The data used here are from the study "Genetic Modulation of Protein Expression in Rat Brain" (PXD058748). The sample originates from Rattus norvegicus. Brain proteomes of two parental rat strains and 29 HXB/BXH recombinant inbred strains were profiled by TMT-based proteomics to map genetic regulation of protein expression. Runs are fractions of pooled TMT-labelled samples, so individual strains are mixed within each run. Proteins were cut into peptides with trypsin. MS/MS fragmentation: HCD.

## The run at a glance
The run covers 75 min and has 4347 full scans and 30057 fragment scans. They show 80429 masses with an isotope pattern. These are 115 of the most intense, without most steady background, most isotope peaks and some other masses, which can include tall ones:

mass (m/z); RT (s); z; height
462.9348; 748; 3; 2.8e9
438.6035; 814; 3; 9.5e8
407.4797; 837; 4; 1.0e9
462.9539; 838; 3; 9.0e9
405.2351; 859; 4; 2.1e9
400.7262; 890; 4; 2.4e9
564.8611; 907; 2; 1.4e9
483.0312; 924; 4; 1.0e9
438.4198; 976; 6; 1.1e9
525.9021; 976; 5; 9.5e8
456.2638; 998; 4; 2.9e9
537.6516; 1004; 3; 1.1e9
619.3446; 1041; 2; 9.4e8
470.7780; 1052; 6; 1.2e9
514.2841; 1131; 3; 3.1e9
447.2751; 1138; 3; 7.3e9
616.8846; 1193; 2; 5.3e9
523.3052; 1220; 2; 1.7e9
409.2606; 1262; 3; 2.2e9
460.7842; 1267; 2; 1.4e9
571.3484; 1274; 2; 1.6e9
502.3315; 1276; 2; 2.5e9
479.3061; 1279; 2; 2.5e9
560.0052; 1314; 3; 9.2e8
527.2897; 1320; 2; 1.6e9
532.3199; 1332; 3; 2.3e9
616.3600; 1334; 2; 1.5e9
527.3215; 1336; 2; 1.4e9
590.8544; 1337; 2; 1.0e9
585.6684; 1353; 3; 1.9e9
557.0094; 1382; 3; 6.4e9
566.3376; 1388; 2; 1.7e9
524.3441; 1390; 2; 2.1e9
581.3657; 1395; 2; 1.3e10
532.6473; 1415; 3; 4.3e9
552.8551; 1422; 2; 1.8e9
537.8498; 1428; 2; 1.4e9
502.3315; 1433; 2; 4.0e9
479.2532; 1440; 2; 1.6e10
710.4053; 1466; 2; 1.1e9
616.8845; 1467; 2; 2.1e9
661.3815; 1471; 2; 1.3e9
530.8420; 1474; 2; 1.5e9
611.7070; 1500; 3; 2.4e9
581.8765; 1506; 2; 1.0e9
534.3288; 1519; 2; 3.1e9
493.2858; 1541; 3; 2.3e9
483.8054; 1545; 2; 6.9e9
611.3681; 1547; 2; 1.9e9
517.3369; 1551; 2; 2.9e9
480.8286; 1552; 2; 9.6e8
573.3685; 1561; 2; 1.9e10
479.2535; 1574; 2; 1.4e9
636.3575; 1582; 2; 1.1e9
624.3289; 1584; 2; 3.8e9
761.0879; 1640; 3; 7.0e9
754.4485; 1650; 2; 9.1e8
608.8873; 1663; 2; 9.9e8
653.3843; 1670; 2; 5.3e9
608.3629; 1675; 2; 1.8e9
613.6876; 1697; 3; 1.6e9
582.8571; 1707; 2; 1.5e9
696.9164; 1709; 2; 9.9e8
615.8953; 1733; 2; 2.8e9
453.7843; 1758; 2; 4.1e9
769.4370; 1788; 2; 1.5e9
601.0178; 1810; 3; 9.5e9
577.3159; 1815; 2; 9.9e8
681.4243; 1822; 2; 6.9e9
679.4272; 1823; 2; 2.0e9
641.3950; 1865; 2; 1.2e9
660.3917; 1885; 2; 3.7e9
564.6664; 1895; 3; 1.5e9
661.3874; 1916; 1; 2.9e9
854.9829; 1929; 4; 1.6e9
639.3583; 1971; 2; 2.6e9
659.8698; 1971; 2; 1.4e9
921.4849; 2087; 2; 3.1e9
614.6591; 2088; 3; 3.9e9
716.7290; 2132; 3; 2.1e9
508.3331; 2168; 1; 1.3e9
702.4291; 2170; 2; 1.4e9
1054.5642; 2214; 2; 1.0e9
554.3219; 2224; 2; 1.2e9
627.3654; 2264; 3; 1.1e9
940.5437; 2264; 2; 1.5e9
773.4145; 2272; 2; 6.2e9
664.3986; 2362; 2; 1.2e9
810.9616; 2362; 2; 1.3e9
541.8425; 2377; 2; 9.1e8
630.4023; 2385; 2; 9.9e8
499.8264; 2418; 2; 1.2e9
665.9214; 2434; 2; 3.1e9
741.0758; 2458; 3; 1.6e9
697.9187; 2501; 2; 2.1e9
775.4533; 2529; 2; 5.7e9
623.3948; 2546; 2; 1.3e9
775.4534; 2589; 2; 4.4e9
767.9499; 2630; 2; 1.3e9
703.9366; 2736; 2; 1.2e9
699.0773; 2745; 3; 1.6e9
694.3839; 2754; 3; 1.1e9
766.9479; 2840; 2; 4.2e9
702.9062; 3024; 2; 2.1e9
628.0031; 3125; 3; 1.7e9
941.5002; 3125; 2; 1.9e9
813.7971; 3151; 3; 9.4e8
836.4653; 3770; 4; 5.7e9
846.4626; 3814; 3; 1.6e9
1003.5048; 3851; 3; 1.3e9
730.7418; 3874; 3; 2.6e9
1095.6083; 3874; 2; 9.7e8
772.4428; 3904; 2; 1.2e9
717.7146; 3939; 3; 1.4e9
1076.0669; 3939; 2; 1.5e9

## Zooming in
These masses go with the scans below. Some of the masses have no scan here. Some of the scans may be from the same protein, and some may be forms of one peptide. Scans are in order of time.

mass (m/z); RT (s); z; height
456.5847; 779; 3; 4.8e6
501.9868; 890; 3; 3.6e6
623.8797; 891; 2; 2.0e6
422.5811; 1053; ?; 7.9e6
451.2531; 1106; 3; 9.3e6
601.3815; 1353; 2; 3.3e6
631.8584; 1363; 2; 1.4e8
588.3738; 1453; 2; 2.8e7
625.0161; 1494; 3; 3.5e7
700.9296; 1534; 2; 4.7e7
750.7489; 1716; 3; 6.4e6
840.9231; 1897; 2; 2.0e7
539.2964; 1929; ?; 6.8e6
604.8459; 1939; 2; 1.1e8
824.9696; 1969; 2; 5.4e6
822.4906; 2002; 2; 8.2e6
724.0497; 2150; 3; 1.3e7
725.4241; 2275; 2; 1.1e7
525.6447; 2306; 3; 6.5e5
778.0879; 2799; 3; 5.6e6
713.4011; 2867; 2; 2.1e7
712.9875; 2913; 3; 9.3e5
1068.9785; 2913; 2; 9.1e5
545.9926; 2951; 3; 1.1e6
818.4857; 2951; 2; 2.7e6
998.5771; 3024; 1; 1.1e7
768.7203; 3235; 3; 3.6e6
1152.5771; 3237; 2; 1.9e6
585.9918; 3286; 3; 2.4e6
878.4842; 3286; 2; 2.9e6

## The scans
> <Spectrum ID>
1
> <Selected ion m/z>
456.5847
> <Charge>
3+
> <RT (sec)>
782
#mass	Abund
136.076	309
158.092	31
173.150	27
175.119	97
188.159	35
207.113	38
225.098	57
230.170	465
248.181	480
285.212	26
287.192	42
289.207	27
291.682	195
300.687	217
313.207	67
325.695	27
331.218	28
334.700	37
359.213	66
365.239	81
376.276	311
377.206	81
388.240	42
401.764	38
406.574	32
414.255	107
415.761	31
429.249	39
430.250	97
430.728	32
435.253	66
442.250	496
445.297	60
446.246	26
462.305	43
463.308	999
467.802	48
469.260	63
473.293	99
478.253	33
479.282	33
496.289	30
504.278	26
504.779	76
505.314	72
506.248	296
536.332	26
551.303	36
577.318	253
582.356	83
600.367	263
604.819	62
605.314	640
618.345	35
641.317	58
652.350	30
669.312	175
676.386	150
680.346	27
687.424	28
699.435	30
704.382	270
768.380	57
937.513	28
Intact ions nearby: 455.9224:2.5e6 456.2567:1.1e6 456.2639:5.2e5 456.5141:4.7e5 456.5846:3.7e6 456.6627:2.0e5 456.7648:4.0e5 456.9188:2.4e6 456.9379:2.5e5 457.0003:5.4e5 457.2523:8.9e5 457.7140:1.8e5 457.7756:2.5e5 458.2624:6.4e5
Peak labels: 136.076 -> Y immonium, 225.098 -> int. HS, 230.170 -> whole tag, 291.682 -> y(3)-H2O^2, 300.687 -> y(3)^2, 376.276 -> y(1), 377.206 -> b(1), 435.253 -> parent-CH4SO^3, 442.250 -> b(2)-CH4SO, 445.297 -> y(2)-H2O, 463.308 -> y(2), 478.253 -> a(2), 506.248 -> b(2), 582.356 -> y(3)-H2O, 600.367 -> y(3), 605.314 -> b(3)-CH4SO, 641.317 -> a(3), 669.312 -> b(3), 699.435 -> y(4), 704.382 -> b(4)-CH4SO, 768.380 -> b(4)
Peptide: [TMT6plex]-M[Oxidation]EYVHSK[TMT6plex]
Est. probability: 99%
From: Casein kinase I isoform gamma-3 (Csnk1g3, Q62763) (or a close relative)

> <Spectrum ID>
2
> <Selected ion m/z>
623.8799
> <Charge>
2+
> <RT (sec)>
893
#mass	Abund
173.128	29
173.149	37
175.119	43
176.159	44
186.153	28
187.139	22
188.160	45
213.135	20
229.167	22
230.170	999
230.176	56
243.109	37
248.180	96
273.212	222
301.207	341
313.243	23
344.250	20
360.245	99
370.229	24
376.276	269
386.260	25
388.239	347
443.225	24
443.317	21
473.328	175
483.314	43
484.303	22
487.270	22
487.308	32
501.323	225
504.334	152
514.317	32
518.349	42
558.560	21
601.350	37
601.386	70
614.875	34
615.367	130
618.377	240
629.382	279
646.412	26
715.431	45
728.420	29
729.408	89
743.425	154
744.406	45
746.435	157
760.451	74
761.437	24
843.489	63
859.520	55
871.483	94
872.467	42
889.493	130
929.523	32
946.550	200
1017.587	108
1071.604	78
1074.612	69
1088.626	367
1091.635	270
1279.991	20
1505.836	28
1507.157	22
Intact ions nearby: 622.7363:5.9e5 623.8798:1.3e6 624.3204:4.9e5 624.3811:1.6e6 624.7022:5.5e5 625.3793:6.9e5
Peak labels: 230.170 -> whole tag, 243.109 -> int. QN, 273.212 -> a(1), 301.207 -> b(1), 360.245 -> a(2), 370.229 -> b(2)-H2O, 376.276 -> y(1), 388.239 -> b(2), 443.225 -> int. SLQN, 473.328 -> a(3), 483.314 -> b(3)-H2O, 487.308 -> y(2)-NH3, 501.323 -> b(3), 504.334 -> y(2), 601.350 -> y(3)-NH3, 601.386 -> a(4), 614.875 -> parent-H2O^2, 615.367 -> parent-NH3^2, 618.377 -> y(3), 629.382 -> b(4), 715.431 -> a(5), 728.420 -> y(4)-H2O, 729.408 -> y(4)-NH3, 743.425 -> b(5), 746.435 -> y(4), 843.489 -> a(6), 859.520 -> y(5), 871.483 -> b(6), 929.523 -> y(6)-NH3, 946.550 -> y(6)
Peptide: [TMT6plex]-ASLQNQK[TMT6plex]
Est. probability: 99%
From: VPS9 domain containing 1 (Vps9d1, A0A8J8XTW6)

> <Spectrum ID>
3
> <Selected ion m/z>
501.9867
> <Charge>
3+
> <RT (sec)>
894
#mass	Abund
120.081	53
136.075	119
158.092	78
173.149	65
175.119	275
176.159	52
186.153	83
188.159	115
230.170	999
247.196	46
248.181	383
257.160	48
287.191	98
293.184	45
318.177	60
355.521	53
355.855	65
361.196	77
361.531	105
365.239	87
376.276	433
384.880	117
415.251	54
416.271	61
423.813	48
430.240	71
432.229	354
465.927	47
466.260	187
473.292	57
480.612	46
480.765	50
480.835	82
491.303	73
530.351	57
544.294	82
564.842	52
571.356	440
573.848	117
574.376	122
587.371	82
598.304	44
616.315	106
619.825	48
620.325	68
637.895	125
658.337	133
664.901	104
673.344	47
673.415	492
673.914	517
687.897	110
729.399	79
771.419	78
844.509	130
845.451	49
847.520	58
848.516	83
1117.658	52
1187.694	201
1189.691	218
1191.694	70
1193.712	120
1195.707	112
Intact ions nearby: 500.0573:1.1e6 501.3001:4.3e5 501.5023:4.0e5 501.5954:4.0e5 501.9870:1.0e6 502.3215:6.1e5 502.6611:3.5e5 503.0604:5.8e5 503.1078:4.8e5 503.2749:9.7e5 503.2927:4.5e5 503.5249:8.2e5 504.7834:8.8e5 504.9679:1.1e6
Peak labels: 230.170 -> whole tag, 287.191 -> b(1), 376.276 -> y(1), 415.251 -> b(2), 423.813 -> y(3)^2, 480.835 -> y(4)^2, 544.294 -> b(3), 564.842 -> b(6)^2, 658.337 -> b(4), 771.419 -> b(5)
Peptide: [TMT6plex]-GQENLK[TMT6plex]K[TMT6plex]
Est. probability: 90%
From: Striatin-3 (Strn3, P58405) (or a close relative)

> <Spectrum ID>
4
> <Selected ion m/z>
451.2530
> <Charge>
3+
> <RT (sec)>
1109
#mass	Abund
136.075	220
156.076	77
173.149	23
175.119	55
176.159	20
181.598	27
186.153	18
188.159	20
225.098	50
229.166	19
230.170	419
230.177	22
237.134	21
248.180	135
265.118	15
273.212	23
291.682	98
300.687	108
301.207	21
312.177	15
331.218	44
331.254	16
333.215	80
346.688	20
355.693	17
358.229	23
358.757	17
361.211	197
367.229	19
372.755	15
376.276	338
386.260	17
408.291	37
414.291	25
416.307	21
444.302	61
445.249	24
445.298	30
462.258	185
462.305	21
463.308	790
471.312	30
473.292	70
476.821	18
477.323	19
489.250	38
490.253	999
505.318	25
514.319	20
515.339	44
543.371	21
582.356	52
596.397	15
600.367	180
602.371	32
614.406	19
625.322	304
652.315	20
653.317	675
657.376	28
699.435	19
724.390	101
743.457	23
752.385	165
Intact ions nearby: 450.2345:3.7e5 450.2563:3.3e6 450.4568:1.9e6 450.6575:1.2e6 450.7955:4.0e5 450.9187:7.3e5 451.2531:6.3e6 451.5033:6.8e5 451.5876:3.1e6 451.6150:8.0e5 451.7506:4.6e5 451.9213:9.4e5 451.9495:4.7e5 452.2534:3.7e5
Against scan 1, the neutral mass is about 16.00 Da lighter. Recurring here: that scan's y(1), y(2), y(3), y(3)^2 and y(4). Moved by the same mass: scan 1's b(1) to 361.211, b(2) to 490.253, b(3) to 653.317, b(4) to 752.385.
Peak labels: 136.075 -> Y immonium, 225.098 -> int. HS, 230.170 -> whole tag, 237.134 -> int. VH, 291.682 -> y(3)-H2O^2, 300.687 -> y(3)^2, 333.215 -> a(1), 361.211 -> b(1), 376.276 -> y(1), 445.249 -> parent-H2O^3, 445.298 -> y(2)-H2O, 462.258 -> a(2), 463.308 -> y(2), 490.253 -> b(2), 582.356 -> y(3)-H2O, 600.367 -> y(3), 625.322 -> a(3), 653.317 -> b(3), 699.435 -> y(4), 724.390 -> a(4), 752.385 -> b(4)
Peptide: [TMT6plex]-MEYVHSK[TMT6plex]
Est. probability: 99%
From: Casein kinase I isoform gamma-3 (Csnk1g3, Q62763) (or a close relative)

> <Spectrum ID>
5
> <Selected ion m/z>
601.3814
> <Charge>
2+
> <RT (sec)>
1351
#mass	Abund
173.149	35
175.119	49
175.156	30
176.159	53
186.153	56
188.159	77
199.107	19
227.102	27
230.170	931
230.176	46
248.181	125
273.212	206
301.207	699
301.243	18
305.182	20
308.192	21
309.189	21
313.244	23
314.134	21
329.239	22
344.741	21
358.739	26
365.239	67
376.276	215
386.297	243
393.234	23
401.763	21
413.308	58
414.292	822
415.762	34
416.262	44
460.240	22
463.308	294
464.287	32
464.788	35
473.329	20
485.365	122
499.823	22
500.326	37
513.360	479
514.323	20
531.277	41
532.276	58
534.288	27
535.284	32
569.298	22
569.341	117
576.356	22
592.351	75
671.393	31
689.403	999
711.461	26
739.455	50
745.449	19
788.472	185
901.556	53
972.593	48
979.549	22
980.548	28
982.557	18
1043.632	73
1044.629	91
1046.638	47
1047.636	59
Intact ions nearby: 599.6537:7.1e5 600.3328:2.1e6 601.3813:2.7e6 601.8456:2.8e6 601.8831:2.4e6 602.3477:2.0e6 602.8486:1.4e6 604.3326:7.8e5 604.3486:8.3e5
Peak labels: 199.107 -> int. PE-CO, 227.102 -> int. PE, 230.170 -> whole tag, 273.212 -> a(1), 301.207 -> b(1), 314.134 -> int. PES, 376.276 -> y(1), 386.297 -> a(2), 414.292 -> b(2), 463.308 -> y(2), 485.365 -> a(3), 513.360 -> b(3), 592.351 -> y(3), 671.393 -> y(4)-H2O, 689.403 -> y(4), 711.461 -> a(5), 739.455 -> b(5), 788.472 -> y(5), 901.556 -> y(6)
Peptide: [TMT6plex]-AIVPESK[TMT6plex]
Est. probability: 85%
From: Phospholipid phosphatase 3 (Plpp3, P97544)

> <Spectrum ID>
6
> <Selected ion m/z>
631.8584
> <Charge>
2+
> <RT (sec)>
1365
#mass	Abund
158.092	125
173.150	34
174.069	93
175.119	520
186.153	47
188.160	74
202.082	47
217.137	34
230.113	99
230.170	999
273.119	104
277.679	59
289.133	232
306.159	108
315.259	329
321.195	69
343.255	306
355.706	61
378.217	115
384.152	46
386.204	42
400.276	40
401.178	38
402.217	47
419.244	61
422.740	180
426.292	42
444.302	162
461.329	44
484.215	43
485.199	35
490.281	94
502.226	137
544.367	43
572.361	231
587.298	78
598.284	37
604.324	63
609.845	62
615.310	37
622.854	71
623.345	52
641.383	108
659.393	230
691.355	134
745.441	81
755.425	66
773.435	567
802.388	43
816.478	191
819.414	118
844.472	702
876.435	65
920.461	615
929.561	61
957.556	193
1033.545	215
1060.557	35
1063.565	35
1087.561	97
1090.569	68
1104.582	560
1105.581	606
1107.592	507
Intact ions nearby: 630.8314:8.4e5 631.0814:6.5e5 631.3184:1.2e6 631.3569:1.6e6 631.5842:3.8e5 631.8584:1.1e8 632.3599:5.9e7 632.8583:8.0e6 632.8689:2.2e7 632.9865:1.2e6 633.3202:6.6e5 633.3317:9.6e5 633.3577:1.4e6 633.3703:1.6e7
Peak labels: 158.092 -> y(1)-NH3, 175.119 -> y(1), 202.082 -> int. SN, 230.113 -> int. TQ, 230.170 -> whole tag, 273.119 -> int. SNA, 289.133 -> y(2)-NH3, 306.159 -> y(2), 315.259 -> a(1), 343.255 -> b(1), 386.204 -> int. SNAI, 401.178 -> int. QSNA, 402.217 -> y(3)-NH3, 419.244 -> y(3), 426.292 -> b(2)-H2O, 444.302 -> b(2), 490.281 -> y(4), 544.367 -> a(3), 572.361 -> b(3), 587.298 -> y(5)-NH3, 604.324 -> y(5), 622.854 -> parent-H2O^2, 623.345 -> parent-NH3^2, 641.383 -> b(4)-H2O, 659.393 -> b(4), 691.355 -> y(6), 745.441 -> a(5), 755.425 -> b(5)-H2O, 773.435 -> b(5), 802.388 -> y(7)-NH3, 816.478 -> a(6), 819.414 -> y(7), 844.472 -> b(6), 920.461 -> y(8), 929.561 -> a(7), 957.556 -> b(7)
Peptide: [TMT6plex]-ITQSNAIMR
Est. probability: 99%
From: Glutathione S-transferase Mu 1 (Gstm1, P04905)

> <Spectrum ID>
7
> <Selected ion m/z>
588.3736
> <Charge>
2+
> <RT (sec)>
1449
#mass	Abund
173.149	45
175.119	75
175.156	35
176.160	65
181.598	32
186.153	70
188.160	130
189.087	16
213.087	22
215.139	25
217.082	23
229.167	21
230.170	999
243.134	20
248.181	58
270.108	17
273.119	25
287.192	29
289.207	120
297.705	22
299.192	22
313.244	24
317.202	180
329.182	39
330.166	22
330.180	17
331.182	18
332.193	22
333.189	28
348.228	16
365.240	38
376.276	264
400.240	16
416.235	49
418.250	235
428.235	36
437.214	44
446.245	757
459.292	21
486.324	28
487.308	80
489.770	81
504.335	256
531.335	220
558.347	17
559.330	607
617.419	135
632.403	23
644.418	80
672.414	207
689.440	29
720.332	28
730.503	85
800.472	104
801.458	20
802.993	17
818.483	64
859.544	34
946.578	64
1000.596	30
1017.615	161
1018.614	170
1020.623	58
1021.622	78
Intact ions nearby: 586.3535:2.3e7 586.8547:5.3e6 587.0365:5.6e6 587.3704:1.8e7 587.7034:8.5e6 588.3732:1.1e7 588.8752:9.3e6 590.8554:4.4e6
Peak labels: none
Peptide: no reliable match

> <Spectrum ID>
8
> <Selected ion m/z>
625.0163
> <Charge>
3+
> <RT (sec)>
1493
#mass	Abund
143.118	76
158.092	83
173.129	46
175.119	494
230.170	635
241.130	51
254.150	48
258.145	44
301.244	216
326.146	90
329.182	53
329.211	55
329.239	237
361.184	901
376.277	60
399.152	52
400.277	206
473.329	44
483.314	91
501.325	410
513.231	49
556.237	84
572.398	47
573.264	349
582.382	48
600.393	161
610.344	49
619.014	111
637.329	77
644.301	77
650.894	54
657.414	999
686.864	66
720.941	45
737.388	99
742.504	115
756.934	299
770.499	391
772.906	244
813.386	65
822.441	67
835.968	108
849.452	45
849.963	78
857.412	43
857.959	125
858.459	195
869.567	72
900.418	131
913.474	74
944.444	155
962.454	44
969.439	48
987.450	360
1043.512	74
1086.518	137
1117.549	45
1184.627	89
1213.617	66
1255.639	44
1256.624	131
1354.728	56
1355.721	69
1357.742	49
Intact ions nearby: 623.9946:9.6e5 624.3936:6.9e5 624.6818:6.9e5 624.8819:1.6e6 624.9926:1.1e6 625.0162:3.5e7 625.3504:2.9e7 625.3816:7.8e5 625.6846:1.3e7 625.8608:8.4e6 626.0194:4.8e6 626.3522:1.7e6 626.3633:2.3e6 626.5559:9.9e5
Peak labels: 158.092 -> y(1)-NH3, 175.119 -> y(1), 230.170 -> whole tag, 258.145 -> int. TVG, 301.244 -> a(1), 329.182 -> int. ATVG, 329.239 -> b(1), 361.184 -> y(3), 399.152 -> int. PDGE, 400.277 -> b(2), 473.329 -> a(3), 483.314 -> b(3)-H2O, 501.325 -> b(3), 556.237 -> y(5)-NH3, 572.398 -> a(4), 573.264 -> y(5), 582.382 -> b(4)-H2O, 600.393 -> b(4), 619.014 -> parent-H2O^3, 637.329 -> y(12)^2, 650.894 -> b(11)^2, 657.414 -> b(5), 686.864 -> y(13)^2, 737.388 -> y(14)^2, 742.504 -> a(6), 756.934 -> b(13)^2, 770.499 -> b(6), 772.906 -> y(15)^2, 813.386 -> y(7)-NH3, 849.963 -> b(15)^2, 869.567 -> b(7), 900.418 -> y(8)-NH3, 987.450 -> y(9)-NH3, 1086.518 -> y(10)-NH3, 1255.639 -> y(12)-H2O, 1256.624 -> y(12)-NH3
Peptide: [TMT6plex]-VATVGLVSSTRPDGER
Est. probability: 99%
From: Plexin-B2 (Plxnb2, A6K7K6)

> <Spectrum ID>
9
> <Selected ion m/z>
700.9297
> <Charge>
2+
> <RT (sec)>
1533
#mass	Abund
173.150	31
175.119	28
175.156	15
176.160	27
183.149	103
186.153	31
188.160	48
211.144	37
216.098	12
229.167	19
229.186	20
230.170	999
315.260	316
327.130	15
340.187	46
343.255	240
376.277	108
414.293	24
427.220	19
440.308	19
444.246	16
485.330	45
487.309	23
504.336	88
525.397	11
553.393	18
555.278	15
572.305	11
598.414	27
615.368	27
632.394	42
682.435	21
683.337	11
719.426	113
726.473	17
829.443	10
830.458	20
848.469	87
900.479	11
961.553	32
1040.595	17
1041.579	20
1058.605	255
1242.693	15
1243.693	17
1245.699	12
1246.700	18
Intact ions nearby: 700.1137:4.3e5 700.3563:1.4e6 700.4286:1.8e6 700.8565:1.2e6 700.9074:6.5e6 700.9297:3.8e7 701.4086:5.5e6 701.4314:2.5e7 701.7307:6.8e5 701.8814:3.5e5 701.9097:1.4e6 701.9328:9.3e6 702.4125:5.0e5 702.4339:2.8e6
Peak labels: 183.149 -> int. PI-CO, 211.144 -> int. PI, 216.098 -> int. SQ, 230.170 -> whole tag, 315.260 -> a(1), 340.187 -> int. PIE, 343.255 -> b(1), 376.277 -> y(1), 427.220 -> int. PIES, 440.308 -> b(2), 487.309 -> y(2)-NH3, 504.336 -> y(2), 525.397 -> a(3), 553.393 -> b(3), 555.278 -> int. PIESQ, 615.368 -> y(3)-NH3, 632.394 -> y(3), 682.435 -> b(4), 683.337 -> int. PIESQQ, 719.426 -> y(4), 830.458 -> y(5)-H2O, 848.469 -> y(5), 961.553 -> y(6), 1040.595 -> y(7)-H2O, 1041.579 -> y(7)-NH3, 1058.605 -> y(7)
Peptide: [TMT6plex]-IPIESQQK[TMT6plex]
Est. probability: 99%
From: APC membrane recruitment protein 2 (Amer2, A0A0G2JWK6)

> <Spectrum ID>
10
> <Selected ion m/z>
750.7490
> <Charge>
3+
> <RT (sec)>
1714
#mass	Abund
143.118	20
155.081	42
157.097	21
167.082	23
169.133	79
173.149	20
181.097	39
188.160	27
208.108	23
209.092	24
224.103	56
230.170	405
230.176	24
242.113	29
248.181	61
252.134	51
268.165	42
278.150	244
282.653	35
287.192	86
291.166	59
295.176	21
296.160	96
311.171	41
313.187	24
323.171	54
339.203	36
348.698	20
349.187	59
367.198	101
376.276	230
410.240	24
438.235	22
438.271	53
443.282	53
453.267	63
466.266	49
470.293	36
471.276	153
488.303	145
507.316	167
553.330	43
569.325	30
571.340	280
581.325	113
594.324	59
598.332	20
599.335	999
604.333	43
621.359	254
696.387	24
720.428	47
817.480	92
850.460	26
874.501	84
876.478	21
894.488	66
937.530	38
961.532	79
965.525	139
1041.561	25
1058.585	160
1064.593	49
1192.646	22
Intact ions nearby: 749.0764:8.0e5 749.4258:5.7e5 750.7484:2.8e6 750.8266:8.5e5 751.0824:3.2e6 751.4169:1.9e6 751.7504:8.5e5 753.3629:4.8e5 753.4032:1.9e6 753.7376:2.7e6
Peak labels: 155.081 -> int. GP, 224.103 -> int. PSG-H2O, 230.170 -> whole tag, 242.113 -> int. PSG, 278.150 -> int. PPT-H2O, 287.192 -> b(1), 296.160 -> int. PPT, 311.171 -> int. PVN, 323.171 -> int. QPP, 367.198 -> int. PPTA, 376.276 -> y(1), 438.235 -> int. PSGPV, 443.282 -> a(3), 453.267 -> b(3)-H2O, 466.266 -> int. PPTAV, 471.276 -> b(3), 507.316 -> y(2), 571.340 -> a(4), 581.325 -> b(4)-H2O, 594.324 -> int. PPTAVQ, 599.335 -> b(4), 604.333 -> y(3)-NH3, 621.359 -> y(3), 696.387 -> b(5), 720.428 -> y(4), 817.480 -> y(5), 874.501 -> y(6), 876.478 -> b(7)-H2O, 894.488 -> b(7), 937.530 -> a(8), 961.532 -> y(7), 965.525 -> b(8), 1041.561 -> y(8)-NH3, 1058.585 -> y(8), 1064.593 -> b(9), 1192.646 -> b(10)
Peptide: [TMT6plex]-GPSQPPTAVQPSGPVNMK[TMT6plex]
Est. probability: 99%
From: Paralemmin A kinase anchor protein (Pakap, A0A8I6A5A3)

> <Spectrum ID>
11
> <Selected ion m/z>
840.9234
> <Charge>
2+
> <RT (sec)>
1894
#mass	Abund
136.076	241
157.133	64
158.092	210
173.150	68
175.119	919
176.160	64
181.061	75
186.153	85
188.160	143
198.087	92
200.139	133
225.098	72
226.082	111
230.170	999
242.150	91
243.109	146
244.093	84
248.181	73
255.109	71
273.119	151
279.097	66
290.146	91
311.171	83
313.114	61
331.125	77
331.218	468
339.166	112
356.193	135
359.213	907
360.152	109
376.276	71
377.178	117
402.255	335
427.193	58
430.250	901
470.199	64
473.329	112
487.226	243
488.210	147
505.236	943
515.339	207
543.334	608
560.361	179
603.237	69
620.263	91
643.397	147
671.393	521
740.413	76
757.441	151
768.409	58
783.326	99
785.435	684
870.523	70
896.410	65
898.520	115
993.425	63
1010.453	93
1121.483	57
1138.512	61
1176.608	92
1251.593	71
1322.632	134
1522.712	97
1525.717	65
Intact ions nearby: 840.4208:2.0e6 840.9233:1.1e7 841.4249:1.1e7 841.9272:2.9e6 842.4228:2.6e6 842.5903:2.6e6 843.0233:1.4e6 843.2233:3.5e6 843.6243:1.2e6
Peak labels: 136.076 -> Y immonium, 158.092 -> y(1)-NH3, 175.119 -> y(1), 230.170 -> whole tag, 242.150 -> int. LQ, 243.109 -> int. QN, 244.093 -> int. DQ, 273.119 -> y(2)-NH3, 279.097 -> int. YD, 290.146 -> y(2), 313.114 -> int. DQS-H2O, 331.125 -> int. DQS, 331.218 -> a(1), 356.193 -> int. LQN, 359.213 -> b(1), 360.152 -> y(3)-NH3, 377.178 -> y(3), 402.255 -> a(2), 430.250 -> b(2), 487.226 -> y(4)-H2O, 488.210 -> y(4)-NH3, 505.236 -> y(4), 515.339 -> a(3), 543.334 -> b(3), 603.237 -> y(5)-NH3, 620.263 -> y(5), 643.397 -> a(4), 671.393 -> b(4), 757.441 -> a(5), 768.409 -> b(5)-NH3, 783.326 -> y(6), 785.435 -> b(5), 870.523 -> a(6), 896.410 -> y(7), 898.520 -> b(6), 993.425 -> y(8)-NH3, 1010.453 -> y(8), 1121.483 -> y(9)-NH3, 1138.512 -> y(9), 1176.608 -> b(8), 1251.593 -> y(10), 1322.632 -> y(11)
Peptide: [TMT6plex]-EALQNIYDQSDR
Est. probability: 99%
From: Dihydropyrimidinase-related protein 2 (Dpysl2, A0A8I6ANE0)

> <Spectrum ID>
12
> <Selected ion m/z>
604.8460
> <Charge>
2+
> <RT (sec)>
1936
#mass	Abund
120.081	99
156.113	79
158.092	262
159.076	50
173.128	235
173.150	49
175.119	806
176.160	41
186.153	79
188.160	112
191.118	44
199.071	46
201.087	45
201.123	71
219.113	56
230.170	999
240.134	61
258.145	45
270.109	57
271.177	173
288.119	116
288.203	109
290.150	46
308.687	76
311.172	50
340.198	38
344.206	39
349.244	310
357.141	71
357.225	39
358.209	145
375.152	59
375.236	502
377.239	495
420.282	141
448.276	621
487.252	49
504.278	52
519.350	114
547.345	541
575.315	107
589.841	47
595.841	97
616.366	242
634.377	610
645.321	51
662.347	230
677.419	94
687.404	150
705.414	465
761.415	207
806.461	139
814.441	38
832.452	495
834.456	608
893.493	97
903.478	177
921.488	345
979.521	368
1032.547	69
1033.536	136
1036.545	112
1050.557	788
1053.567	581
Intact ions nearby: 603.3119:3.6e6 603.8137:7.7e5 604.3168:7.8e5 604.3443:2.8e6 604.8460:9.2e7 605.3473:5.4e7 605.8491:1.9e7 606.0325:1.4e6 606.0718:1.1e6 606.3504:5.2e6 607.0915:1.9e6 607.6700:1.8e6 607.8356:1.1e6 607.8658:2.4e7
Peak labels: 120.081 -> F immonium, 158.092 -> y(1)-NH3, 159.076 -> int. SA, 173.128 -> int. SL-CO, 175.119 -> y(1), 201.087 -> int. AE, 201.123 -> int. SL, 230.170 -> whole tag, 240.134 -> int. AVS-H2O, 258.145 -> int. AVS, 270.109 -> int. SAE-H2O, 271.177 -> y(2)-NH3, 288.119 -> int. SAE, 288.203 -> y(2), 349.244 -> a(1), 357.225 -> y(3)-H2O, 358.209 -> y(3)-NH3, 375.152 -> int. SAES, 375.236 -> y(3), 377.239 -> b(1), 420.282 -> a(2), 448.276 -> b(2), 487.252 -> y(4)-NH3, 504.278 -> y(4), 519.350 -> a(3), 547.345 -> b(3), 575.315 -> y(5), 595.841 -> parent-H2O^2, 616.366 -> b(4)-H2O, 634.377 -> b(4), 645.321 -> y(6)-NH3, 662.347 -> y(6), 677.419 -> a(5), 687.404 -> b(5)-H2O, 705.414 -> b(5), 761.415 -> y(7), 806.461 -> a(6), 814.441 -> y(8)-H2O, 832.452 -> y(8), 834.456 -> b(6), 893.493 -> a(7), 903.478 -> b(7)-H2O, 921.488 -> b(7)
Peptide: [TMT6plex]-FAVSAESLR
Est. probability: 99%
From: Cytoplasmic dynein 1 light intermediate chain 2 (Dync1li2, Q62698)

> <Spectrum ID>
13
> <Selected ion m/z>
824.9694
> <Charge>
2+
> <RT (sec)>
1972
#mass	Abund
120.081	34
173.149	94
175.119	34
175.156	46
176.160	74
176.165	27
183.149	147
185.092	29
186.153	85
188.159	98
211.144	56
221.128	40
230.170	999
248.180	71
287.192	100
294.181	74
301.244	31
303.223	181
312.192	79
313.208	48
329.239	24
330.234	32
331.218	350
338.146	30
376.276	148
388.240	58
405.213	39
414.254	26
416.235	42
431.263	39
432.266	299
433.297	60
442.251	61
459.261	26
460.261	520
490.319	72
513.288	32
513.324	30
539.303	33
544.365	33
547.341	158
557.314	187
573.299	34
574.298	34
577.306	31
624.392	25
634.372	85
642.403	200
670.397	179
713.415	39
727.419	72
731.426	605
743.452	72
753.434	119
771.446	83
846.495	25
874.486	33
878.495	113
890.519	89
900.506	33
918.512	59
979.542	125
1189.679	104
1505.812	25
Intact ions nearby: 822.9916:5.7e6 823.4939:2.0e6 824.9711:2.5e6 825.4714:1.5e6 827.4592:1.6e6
Peak labels: 120.081 -> F immonium, 183.149 -> int. PI-CO, 185.092 -> int. PS, 211.144 -> int. PI, 230.170 -> whole tag, 294.181 -> int. PIT-H2O, 303.223 -> a(1), 312.192 -> int. PIT, 331.218 -> b(1), 376.276 -> y(1), 432.266 -> a(2), 433.297 -> y(2), 442.251 -> b(2)-H2O, 459.261 -> int. PITF, 460.261 -> b(2), 490.319 -> y(3), 539.303 -> b(3)-H2O, 547.341 -> y(4), 557.314 -> b(3), 634.372 -> y(5), 642.403 -> a(4), 670.397 -> b(4), 713.415 -> y(6)-H2O, 731.426 -> y(6), 743.452 -> a(5), 753.434 -> b(5)-H2O, 771.446 -> b(5), 878.495 -> y(7), 890.519 -> a(6), 900.506 -> b(6)-H2O, 918.512 -> b(6), 979.542 -> y(8), 1189.679 -> y(10)
Peptide: [TMT6plex]-TEPITFPSGGGK[TMT6plex]
Est. probability: 99%
From: a variant or close relative of Striatin-3 (Strn3, P58405)

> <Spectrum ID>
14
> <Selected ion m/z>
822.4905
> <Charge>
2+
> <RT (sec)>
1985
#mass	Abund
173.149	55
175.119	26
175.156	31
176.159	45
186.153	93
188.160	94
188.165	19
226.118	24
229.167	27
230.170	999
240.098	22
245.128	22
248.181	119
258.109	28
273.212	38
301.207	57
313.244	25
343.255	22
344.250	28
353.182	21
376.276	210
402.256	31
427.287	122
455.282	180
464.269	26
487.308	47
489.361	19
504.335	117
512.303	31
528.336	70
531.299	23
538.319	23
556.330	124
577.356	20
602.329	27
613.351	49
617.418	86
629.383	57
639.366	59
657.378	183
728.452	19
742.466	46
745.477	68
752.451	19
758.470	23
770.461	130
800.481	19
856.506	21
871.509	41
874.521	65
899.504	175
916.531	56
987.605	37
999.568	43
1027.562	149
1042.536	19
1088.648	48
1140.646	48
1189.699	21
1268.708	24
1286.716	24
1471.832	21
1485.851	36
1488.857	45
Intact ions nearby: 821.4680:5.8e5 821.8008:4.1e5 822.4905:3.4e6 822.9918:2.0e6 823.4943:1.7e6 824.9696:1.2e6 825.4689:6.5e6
Peak labels: 230.170 -> whole tag, 240.098 -> int. EQ-H2O, 258.109 -> int. EQ, 376.276 -> y(1), 427.287 -> a(2), 455.282 -> b(2), 487.308 -> y(2)-NH3, 504.335 -> y(2), 528.336 -> a(3), 538.319 -> b(3)-H2O, 556.330 -> b(3), 617.418 -> y(3), 629.383 -> a(4), 639.366 -> b(4)-H2O, 657.378 -> b(4), 728.452 -> y(4)-NH3, 742.466 -> a(5), 745.477 -> y(4), 752.451 -> b(5)-H2O, 770.461 -> b(5), 856.506 -> y(5)-H2O, 871.509 -> a(6), 874.521 -> y(5), 899.504 -> b(6), 987.605 -> y(6), 999.568 -> a(7), 1027.562 -> b(7), 1088.648 -> y(7), 1140.646 -> b(8), 1189.699 -> y(8), 1268.708 -> b(9)
Peptide: [TMT6plex]-PQTTLEQLQK[TMT6plex]
Est. probability: 90%

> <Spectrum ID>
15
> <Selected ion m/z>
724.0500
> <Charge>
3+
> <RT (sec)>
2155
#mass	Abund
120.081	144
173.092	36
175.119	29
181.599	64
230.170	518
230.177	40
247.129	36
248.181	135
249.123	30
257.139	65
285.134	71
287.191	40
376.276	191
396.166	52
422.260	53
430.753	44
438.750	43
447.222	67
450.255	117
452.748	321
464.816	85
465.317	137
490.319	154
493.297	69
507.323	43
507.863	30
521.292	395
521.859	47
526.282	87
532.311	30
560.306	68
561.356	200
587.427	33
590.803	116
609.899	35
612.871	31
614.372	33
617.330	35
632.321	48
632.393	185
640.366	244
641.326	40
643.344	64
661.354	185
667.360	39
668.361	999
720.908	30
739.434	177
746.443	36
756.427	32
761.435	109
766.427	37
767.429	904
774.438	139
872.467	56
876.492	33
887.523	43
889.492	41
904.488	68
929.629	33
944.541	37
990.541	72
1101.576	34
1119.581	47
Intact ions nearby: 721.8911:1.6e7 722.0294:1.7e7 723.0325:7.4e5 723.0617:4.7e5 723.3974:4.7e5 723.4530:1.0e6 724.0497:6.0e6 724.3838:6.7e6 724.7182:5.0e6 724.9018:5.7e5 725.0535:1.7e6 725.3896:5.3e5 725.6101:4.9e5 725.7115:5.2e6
Peak labels: 120.081 -> F immonium, 230.170 -> whole tag, 257.139 -> int. HF-CO, 285.134 -> int. HF, 287.191 -> b(1), 376.276 -> y(1), 422.260 -> a(2), 450.255 -> b(2), 452.748 -> b(6)^2, 490.319 -> y(2), 493.297 -> a(3), 521.292 -> b(3), 526.282 -> b(7)^2, 561.356 -> y(3), 590.803 -> b(8)^2, 632.321 -> b(9)-H2O^2, 632.393 -> y(4), 640.366 -> a(4), 641.326 -> b(9)^2, 668.361 -> b(4), 739.434 -> a(5), 761.435 -> y(5), 767.429 -> b(5), 872.467 -> y(6)-NH3, 876.492 -> a(6), 889.492 -> y(6), 904.488 -> b(6), 990.541 -> y(7), 1101.576 -> y(8)-H2O, 1119.581 -> y(8)
Peptide: [TMT6plex]-GYAFVHFETQEAANK[TMT6plex]
Est. probability: 99%
From: Polyadenylate-binding protein (Pabpc4, G3V9N0)

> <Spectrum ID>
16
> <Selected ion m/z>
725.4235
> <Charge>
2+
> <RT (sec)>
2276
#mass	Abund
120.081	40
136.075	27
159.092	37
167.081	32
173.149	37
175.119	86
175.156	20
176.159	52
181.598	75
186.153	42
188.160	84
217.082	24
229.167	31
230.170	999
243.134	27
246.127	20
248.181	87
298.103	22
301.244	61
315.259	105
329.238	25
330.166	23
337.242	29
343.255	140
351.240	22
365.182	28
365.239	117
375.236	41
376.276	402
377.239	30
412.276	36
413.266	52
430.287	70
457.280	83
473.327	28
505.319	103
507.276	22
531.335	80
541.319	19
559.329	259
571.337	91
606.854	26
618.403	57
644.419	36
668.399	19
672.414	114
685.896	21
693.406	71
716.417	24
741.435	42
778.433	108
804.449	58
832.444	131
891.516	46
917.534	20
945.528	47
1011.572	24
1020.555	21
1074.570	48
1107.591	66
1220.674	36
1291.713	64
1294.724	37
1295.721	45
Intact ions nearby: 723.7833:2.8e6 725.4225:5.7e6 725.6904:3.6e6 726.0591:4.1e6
Peak labels: 230.170 -> whole tag, 315.259 -> a(1), 330.166 -> int. SEI, 343.255 -> b(1), 376.276 -> y(1), 412.276 -> b(2)-H2O, 430.287 -> b(2), 505.319 -> y(2), 531.335 -> a(3), 541.319 -> b(3)-H2O, 559.329 -> b(3), 618.403 -> y(3), 644.419 -> a(4), 672.414 -> b(4), 716.417 -> parent-H2O^2, 778.433 -> y(4), 804.449 -> a(5), 832.444 -> b(5), 891.516 -> y(5), 917.534 -> a(6), 945.528 -> b(6), 1020.555 -> y(6), 1074.570 -> b(7), 1107.591 -> y(7)
Peptide: [TMT6plex]-LSEIC[Carbamidomethyl]IEK[TMT6plex]
Est. probability: 99%
From: E3 ubiquitin-protein ligase listerin (Ltn1, F1M9Q3)

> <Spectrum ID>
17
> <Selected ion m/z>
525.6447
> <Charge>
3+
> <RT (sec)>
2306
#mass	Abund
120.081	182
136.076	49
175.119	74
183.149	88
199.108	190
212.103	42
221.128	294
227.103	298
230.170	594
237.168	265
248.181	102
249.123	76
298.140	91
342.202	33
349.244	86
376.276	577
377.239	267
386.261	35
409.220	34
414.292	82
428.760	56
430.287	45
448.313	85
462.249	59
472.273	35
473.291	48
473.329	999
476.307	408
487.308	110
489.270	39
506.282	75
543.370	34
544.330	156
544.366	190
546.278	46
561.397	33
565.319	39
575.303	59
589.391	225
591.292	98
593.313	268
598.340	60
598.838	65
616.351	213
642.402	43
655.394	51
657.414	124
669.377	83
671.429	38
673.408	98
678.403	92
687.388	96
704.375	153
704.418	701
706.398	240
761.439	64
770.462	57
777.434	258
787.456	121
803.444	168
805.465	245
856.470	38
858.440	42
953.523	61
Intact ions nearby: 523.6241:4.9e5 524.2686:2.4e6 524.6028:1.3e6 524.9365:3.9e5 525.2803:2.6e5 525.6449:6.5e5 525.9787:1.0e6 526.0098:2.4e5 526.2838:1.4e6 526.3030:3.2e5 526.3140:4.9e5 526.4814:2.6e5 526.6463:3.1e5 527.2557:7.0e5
Peak labels: 120.081 -> F immonium, 199.108 -> int. TP, 227.103 -> int. PE, 230.170 -> whole tag, 237.168 -> y(2)^2, 298.140 -> int. PEA, 349.244 -> a(1), 376.276 -> y(1), 377.239 -> b(1), 448.313 -> a(2), 473.329 -> y(2), 476.307 -> b(2), 544.366 -> y(3), 561.397 -> a(3), 589.391 -> b(3), 655.394 -> y(4)-H2O, 673.408 -> y(4), 704.418 -> b(4), 770.462 -> y(5), 787.456 -> b(5)-H2O, 805.465 -> b(5)
Peptide: [TMT6plex]-FVIDTPEAPK[TMT6plex]
Est. probability: 99%
From: E3 ubiquitin-protein ligase listerin (Ltn1, F1M9Q3)

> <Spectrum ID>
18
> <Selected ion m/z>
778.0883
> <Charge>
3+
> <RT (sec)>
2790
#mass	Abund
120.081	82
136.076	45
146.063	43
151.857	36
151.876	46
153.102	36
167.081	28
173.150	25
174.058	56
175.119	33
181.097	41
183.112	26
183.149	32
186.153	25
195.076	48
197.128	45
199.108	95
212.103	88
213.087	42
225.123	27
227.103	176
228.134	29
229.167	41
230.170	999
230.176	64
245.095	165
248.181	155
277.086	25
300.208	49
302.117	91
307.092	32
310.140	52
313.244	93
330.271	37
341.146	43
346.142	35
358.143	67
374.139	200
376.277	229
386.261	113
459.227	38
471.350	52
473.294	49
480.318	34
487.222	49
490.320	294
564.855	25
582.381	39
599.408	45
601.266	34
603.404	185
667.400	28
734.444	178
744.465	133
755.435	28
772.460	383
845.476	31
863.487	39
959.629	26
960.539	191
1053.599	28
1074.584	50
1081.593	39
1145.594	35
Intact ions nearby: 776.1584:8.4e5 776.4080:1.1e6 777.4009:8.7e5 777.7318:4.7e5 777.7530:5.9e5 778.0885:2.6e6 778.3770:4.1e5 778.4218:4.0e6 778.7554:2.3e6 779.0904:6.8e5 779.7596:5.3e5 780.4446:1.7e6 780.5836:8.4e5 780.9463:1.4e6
Peak labels: 146.063 -> a(1), 174.058 -> b(1), 230.170 -> whole tag, 302.117 -> b(2), 341.146 -> int. NPE, 358.143 -> int. PEM, 374.139 -> int. PM[Oxidation]E, 376.277 -> y(1), 473.294 -> y(2)-NH3, 487.222 -> int. PM[Oxidation]EI, 490.320 -> y(2), 599.408 -> int. QLK[TMT6plex], 601.266 -> int. PM[Oxidation]EIN, 603.404 -> y(3), 734.444 -> y(4), 744.465 -> a(4), 755.435 -> b(4)-NH3, 772.460 -> b(4), 845.476 -> y(5)-H2O, 863.487 -> y(5), 960.539 -> y(6), 1074.584 -> y(7), 1081.593 -> b(7)-CH4SO, 1145.594 -> b(7)
Peptide: [Acetyl]-MQLK[TMT6plex]PM[Oxidation]EINPEMLNK[TMT6plex]
Est. probability: 99%
From: Ubiquitin carboxyl-terminal hydrolase isozyme L1 (Uchl1, Q00981)

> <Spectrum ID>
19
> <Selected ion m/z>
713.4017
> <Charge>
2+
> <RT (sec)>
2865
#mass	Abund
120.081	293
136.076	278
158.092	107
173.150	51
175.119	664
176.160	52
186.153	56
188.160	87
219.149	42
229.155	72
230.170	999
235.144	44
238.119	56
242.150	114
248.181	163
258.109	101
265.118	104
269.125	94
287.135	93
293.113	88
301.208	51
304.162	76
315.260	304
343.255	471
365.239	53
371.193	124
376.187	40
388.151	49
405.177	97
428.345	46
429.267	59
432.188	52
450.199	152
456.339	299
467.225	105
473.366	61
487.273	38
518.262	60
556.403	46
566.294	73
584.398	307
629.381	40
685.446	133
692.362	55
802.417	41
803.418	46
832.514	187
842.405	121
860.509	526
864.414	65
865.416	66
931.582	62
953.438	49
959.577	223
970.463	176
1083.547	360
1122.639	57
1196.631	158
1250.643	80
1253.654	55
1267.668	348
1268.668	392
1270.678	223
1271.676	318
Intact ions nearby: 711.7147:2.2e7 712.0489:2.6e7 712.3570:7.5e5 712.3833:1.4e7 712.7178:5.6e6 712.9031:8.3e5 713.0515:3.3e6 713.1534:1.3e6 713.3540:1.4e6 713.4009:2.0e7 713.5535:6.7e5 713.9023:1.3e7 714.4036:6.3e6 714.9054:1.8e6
Peak labels: 120.081 -> F immonium, 136.076 -> Y immonium, 158.092 -> y(1)-NH3, 175.119 -> y(1), 230.170 -> whole tag, 242.150 -> int. LQ, 258.109 -> int. QE, 265.118 -> int. YE-CO, 287.135 -> y(2)-NH3, 293.113 -> int. YE, 304.162 -> y(2), 315.260 -> a(1), 343.255 -> b(1), 371.193 -> int. LQE, 376.187 -> int. EFV, 405.177 -> int. QEF, 428.345 -> a(2), 450.199 -> y(3)-NH3, 456.339 -> b(2), 467.225 -> y(3), 518.262 -> int. LQEF, 556.403 -> a(3), 566.294 -> y(4), 584.398 -> b(3), 832.514 -> a(5), 842.405 -> y(6), 860.509 -> b(5), 931.582 -> a(6), 953.438 -> y(7)-NH3, 959.577 -> b(6), 970.463 -> y(7), 1083.547 -> y(8), 1122.639 -> b(7)
Peptide: [TMT6plex]-LLQEFVYER
Est. probability: 99%
From: Metabotropic glutamate receptor 1 (Grm1, P23385)

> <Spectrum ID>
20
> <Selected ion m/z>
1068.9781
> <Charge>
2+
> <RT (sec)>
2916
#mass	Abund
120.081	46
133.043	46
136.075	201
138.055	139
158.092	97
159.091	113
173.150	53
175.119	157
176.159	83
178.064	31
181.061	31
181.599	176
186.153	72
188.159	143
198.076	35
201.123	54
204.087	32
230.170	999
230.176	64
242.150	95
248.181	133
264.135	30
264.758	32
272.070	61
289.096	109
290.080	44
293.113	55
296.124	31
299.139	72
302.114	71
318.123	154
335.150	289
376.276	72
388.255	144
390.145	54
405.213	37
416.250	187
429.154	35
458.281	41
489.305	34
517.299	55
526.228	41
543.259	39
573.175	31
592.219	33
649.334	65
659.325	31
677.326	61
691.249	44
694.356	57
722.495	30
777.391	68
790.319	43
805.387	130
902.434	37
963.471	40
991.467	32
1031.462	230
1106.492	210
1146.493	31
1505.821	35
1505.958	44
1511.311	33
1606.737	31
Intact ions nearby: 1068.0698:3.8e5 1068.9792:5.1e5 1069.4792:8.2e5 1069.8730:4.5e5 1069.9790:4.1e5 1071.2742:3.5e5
Peak labels: 133.043 -> C(cam) immonium, 136.075 -> Y immonium, 158.092 -> y(1)-NH3, 159.091 -> W immonium, 175.119 -> y(1), 230.170 -> whole tag, 318.123 -> y(2)-NH3, 335.150 -> y(2), 388.255 -> a(1), 390.145 -> int. TC[Carbamidomethyl]Q, 405.213 -> int. LQY, 416.250 -> b(1), 489.305 -> a(2), 517.299 -> b(2), 543.259 -> int. QWDL, 649.334 -> a(3), 677.326 -> b(3), 777.391 -> a(4), 790.319 -> y(5), 805.387 -> b(4), 963.471 -> a(5), 991.467 -> b(5), 1031.462 -> y(7), 1106.492 -> b(6), 1146.493 -> y(8)
Peptide: [TMT6plex]-WTC[Carbamidomethyl]QWDLQYYEC[Carbamidomethyl]R
Est. probability: 99%
From: Plexin-B2 (Plxnb2, A6K7K6)

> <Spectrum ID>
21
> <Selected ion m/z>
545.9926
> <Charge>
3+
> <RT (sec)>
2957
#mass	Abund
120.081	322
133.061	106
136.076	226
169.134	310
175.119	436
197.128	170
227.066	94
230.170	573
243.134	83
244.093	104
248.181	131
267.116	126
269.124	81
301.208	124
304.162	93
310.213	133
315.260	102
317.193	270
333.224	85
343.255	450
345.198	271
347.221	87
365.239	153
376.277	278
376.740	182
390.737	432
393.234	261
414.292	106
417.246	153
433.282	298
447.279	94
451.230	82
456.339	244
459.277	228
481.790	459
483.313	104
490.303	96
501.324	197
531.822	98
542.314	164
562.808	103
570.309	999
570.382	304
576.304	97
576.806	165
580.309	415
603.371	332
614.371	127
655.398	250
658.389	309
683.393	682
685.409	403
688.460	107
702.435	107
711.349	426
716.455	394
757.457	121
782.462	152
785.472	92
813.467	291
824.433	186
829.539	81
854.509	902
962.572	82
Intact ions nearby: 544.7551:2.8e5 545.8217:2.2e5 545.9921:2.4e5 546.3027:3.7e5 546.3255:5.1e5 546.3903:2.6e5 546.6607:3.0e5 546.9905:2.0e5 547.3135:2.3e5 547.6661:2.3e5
Peak labels: 175.119 -> y(1), 230.170 -> whole tag, 310.213 -> int. LVP, 317.193 -> y(3), 345.198 -> b(1), 542.314 -> a(3), 570.309 -> b(3), 655.398 -> a(4), 658.389 -> y(6), 683.393 -> b(4), 757.457 -> y(7), 782.462 -> b(5), 854.509 -> y(8)
Peptide: [TMT6plex]-DPQLVPVLIDAAR
Est. probability: 99%
From: Sterol-4-alpha-carboxylate 3-dehydrogenase, decarboxylating (Nsdhl, Q5PPL3)

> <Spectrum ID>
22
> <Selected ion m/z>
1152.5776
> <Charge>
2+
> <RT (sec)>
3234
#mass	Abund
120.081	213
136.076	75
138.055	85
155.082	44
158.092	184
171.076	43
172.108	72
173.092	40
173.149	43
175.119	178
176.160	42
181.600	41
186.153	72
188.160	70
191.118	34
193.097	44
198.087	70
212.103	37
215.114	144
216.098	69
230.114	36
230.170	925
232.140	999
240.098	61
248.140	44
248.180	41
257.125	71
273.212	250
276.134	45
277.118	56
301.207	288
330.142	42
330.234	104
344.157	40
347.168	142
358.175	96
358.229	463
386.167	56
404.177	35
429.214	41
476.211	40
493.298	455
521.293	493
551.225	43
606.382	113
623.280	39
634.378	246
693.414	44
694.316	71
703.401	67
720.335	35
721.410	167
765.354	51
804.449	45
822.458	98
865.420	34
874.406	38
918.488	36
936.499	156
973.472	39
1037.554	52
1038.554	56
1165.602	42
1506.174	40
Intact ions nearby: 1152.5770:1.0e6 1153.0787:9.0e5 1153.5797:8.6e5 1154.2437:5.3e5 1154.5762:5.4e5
Peak labels: 120.081 -> F immonium, 136.076 -> Y immonium, 158.092 -> y(1)-NH3, 175.119 -> y(1), 198.087 -> int. TN-H2O, 212.103 -> int. TQ-H2O, 215.114 -> y(2)-NH3, 216.098 -> int. TN, 230.114 -> int. TQ, 230.170 -> whole tag, 232.140 -> y(2), 248.140 -> int. QF-CO, 257.125 -> int. QQ, 273.212 -> a(1), 276.134 -> int. QF, 277.118 -> int. FE, 301.207 -> b(1), 330.142 -> y(3)-NH3, 330.234 -> a(2), 344.157 -> int. NTQ, 347.168 -> y(3), 358.175 -> int. TQQ, 358.229 -> b(2), 404.177 -> int. STNT, 476.211 -> y(4), 493.298 -> a(3), 521.293 -> b(3), 606.382 -> a(4), 623.280 -> y(5), 634.378 -> b(4), 693.414 -> a(5), 694.316 -> y(6), 703.401 -> b(5)-H2O, 721.410 -> b(5), 765.354 -> y(7), 804.449 -> b(6)-H2O, 822.458 -> b(6), 918.488 -> b(7)-H2O, 936.499 -> b(7), 1037.554 -> b(8), 1038.554 -> b(8) isotope, 1165.602 -> b(9)
Peptide: [TMT6plex]-AGYLSTNTQQFVAAFEDGR
Est. probability: 99%
From: Plexin-B2 (Plxnb2, A6K7K6)

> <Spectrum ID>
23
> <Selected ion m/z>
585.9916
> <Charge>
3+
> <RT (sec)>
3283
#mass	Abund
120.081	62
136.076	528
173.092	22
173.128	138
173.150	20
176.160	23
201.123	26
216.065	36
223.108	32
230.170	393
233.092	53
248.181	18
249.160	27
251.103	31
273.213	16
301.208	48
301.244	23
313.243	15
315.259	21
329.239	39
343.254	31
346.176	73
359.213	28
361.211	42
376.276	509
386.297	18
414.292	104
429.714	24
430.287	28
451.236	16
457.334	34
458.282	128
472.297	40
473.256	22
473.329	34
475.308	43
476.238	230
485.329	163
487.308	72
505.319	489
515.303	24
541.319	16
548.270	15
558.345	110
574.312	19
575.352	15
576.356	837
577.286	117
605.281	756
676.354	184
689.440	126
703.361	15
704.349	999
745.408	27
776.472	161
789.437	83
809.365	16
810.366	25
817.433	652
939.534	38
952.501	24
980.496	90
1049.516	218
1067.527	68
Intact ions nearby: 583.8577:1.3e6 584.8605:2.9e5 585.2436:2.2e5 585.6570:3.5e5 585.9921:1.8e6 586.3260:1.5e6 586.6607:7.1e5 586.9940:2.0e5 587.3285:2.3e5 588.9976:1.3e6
Peak labels: 136.076 -> Y immonium, 173.128 -> int. SI-CO, 201.123 -> int. SI, 223.108 -> int. YS-CO, 230.170 -> whole tag, 233.092 -> int. YS-H2O, 251.103 -> int. YS, 361.211 -> b(1), 376.276 -> y(1), 476.238 -> b(2), 487.308 -> y(2)-H2O, 505.319 -> y(2), 558.345 -> y(3)-H2O, 576.356 -> y(3), 577.286 -> a(3), 605.281 -> b(3), 676.354 -> a(4), 689.440 -> y(4), 704.349 -> b(4), 776.472 -> y(5), 789.437 -> a(5), 817.433 -> b(5), 939.534 -> y(6), 952.501 -> a(6), 980.496 -> b(6), 1049.516 -> b(7)-H2O, 1067.527 -> b(7)
Peptide: [TMT6plex]-MDEVLYSIAEK[TMT6plex]
Est. probability: 99%
From: N-terminal amino-acid N(alpha)-acetyltransferase NatA (Txnl4a, A0A0G2K7P4)

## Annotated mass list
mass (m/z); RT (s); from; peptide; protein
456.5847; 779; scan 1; [TMT6plex]-M[Oxidation]EYVHSK[TMT6plex]; Csnk1g3 (or a close relative)
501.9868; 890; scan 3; [TMT6plex]-GQENLK[TMT6plex]K[TMT6plex]; Strn3 (or a close relative)
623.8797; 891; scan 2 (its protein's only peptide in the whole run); [TMT6plex]-ASLQNQK[TMT6plex]; Vps9d1 (rests on one peptide)
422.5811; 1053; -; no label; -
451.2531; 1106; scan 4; [TMT6plex]-MEYVHSK[TMT6plex]; Csnk1g3 (or a close relative)
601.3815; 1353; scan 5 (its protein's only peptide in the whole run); [TMT6plex]-AIVPESK[TMT6plex]; Plpp3 (rests on one peptide)
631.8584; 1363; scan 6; [TMT6plex]-ITQSNAIMR; Gstm1
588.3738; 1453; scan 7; no label; -
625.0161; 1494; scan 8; [TMT6plex]-VATVGLVSSTRPDGER; Plxnb2
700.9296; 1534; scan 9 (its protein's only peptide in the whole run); [TMT6plex]-IPIESQQK[TMT6plex]; Amer2 (rests on one peptide)
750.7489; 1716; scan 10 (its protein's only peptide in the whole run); [TMT6plex]-GPSQPPTAVQPSGPVNMK[TMT6plex]; Pakap (rests on one peptide)
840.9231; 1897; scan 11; [TMT6plex]-EALQNIYDQSDR; Dpysl2
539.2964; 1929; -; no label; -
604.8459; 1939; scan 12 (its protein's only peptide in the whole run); [TMT6plex]-FAVSAESLR; Dync1li2 (rests on one peptide)
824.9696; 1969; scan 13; [TMT6plex]-TEPITFPSGGGK[TMT6plex]; a variant or close relative of Strn3
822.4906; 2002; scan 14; [TMT6plex]-PQTTLEQLQK[TMT6plex]; -
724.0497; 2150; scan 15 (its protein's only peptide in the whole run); [TMT6plex]-GYAFVHFETQEAANK[TMT6plex]; Pabpc4 (rests on one peptide)
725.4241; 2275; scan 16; [TMT6plex]-LSEIC[Carbamidomethyl]IEK[TMT6plex]; Ltn1
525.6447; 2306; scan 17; [TMT6plex]-FVIDTPEAPK[TMT6plex]; Ltn1
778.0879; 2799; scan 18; [Acetyl]-MQLK[TMT6plex]PM[Oxidation]EINPEMLNK[TMT6plex]; Uchl1
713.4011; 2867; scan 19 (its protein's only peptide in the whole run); [TMT6plex]-LLQEFVYER; Grm1 (rests on one peptide)
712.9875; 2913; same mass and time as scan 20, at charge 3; [TMT6plex]-WTC[Carbamidomethyl]QWDLQYYEC[Carbamidomethyl]R; Plxnb2
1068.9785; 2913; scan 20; [TMT6plex]-WTC[Carbamidomethyl]QWDLQYYEC[Carbamidomethyl]R; Plxnb2
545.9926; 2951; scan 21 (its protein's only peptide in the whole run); [TMT6plex]-DPQLVPVLIDAAR; Nsdhl (rests on one peptide)
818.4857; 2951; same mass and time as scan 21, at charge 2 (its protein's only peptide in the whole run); [TMT6plex]-DPQLVPVLIDAAR; Nsdhl (rests on one peptide)
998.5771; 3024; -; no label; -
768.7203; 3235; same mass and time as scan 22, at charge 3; [TMT6plex]-AGYLSTNTQQFVAAFEDGR; Plxnb2
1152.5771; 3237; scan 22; [TMT6plex]-AGYLSTNTQQFVAAFEDGR; Plxnb2
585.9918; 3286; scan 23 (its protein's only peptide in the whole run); [TMT6plex]-MDEVLYSIAEK[TMT6plex]; Txnl4a (rests on one peptide)
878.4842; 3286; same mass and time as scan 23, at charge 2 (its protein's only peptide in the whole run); [TMT6plex]-MDEVLYSIAEK[TMT6plex]; Txnl4a (rests on one peptide)

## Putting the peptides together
- Scans 3 and 13: 2 peptides of Striatin-3 (Strn3, P58405) or of its close relatives.
- Scans 8, 20 and 22: 3 peptides of Plexin-B2 (Plxnb2, A6K7K6). These scans cover residues 151-166, 208-226 and 637-649 of its 1841 residues.
- Scans 16 and 17: 2 peptides of E3 ubiquitin-protein ligase listerin (Ltn1, F1M9Q3). These scans cover residues 525-532 and 572-581 of its 1798 residues.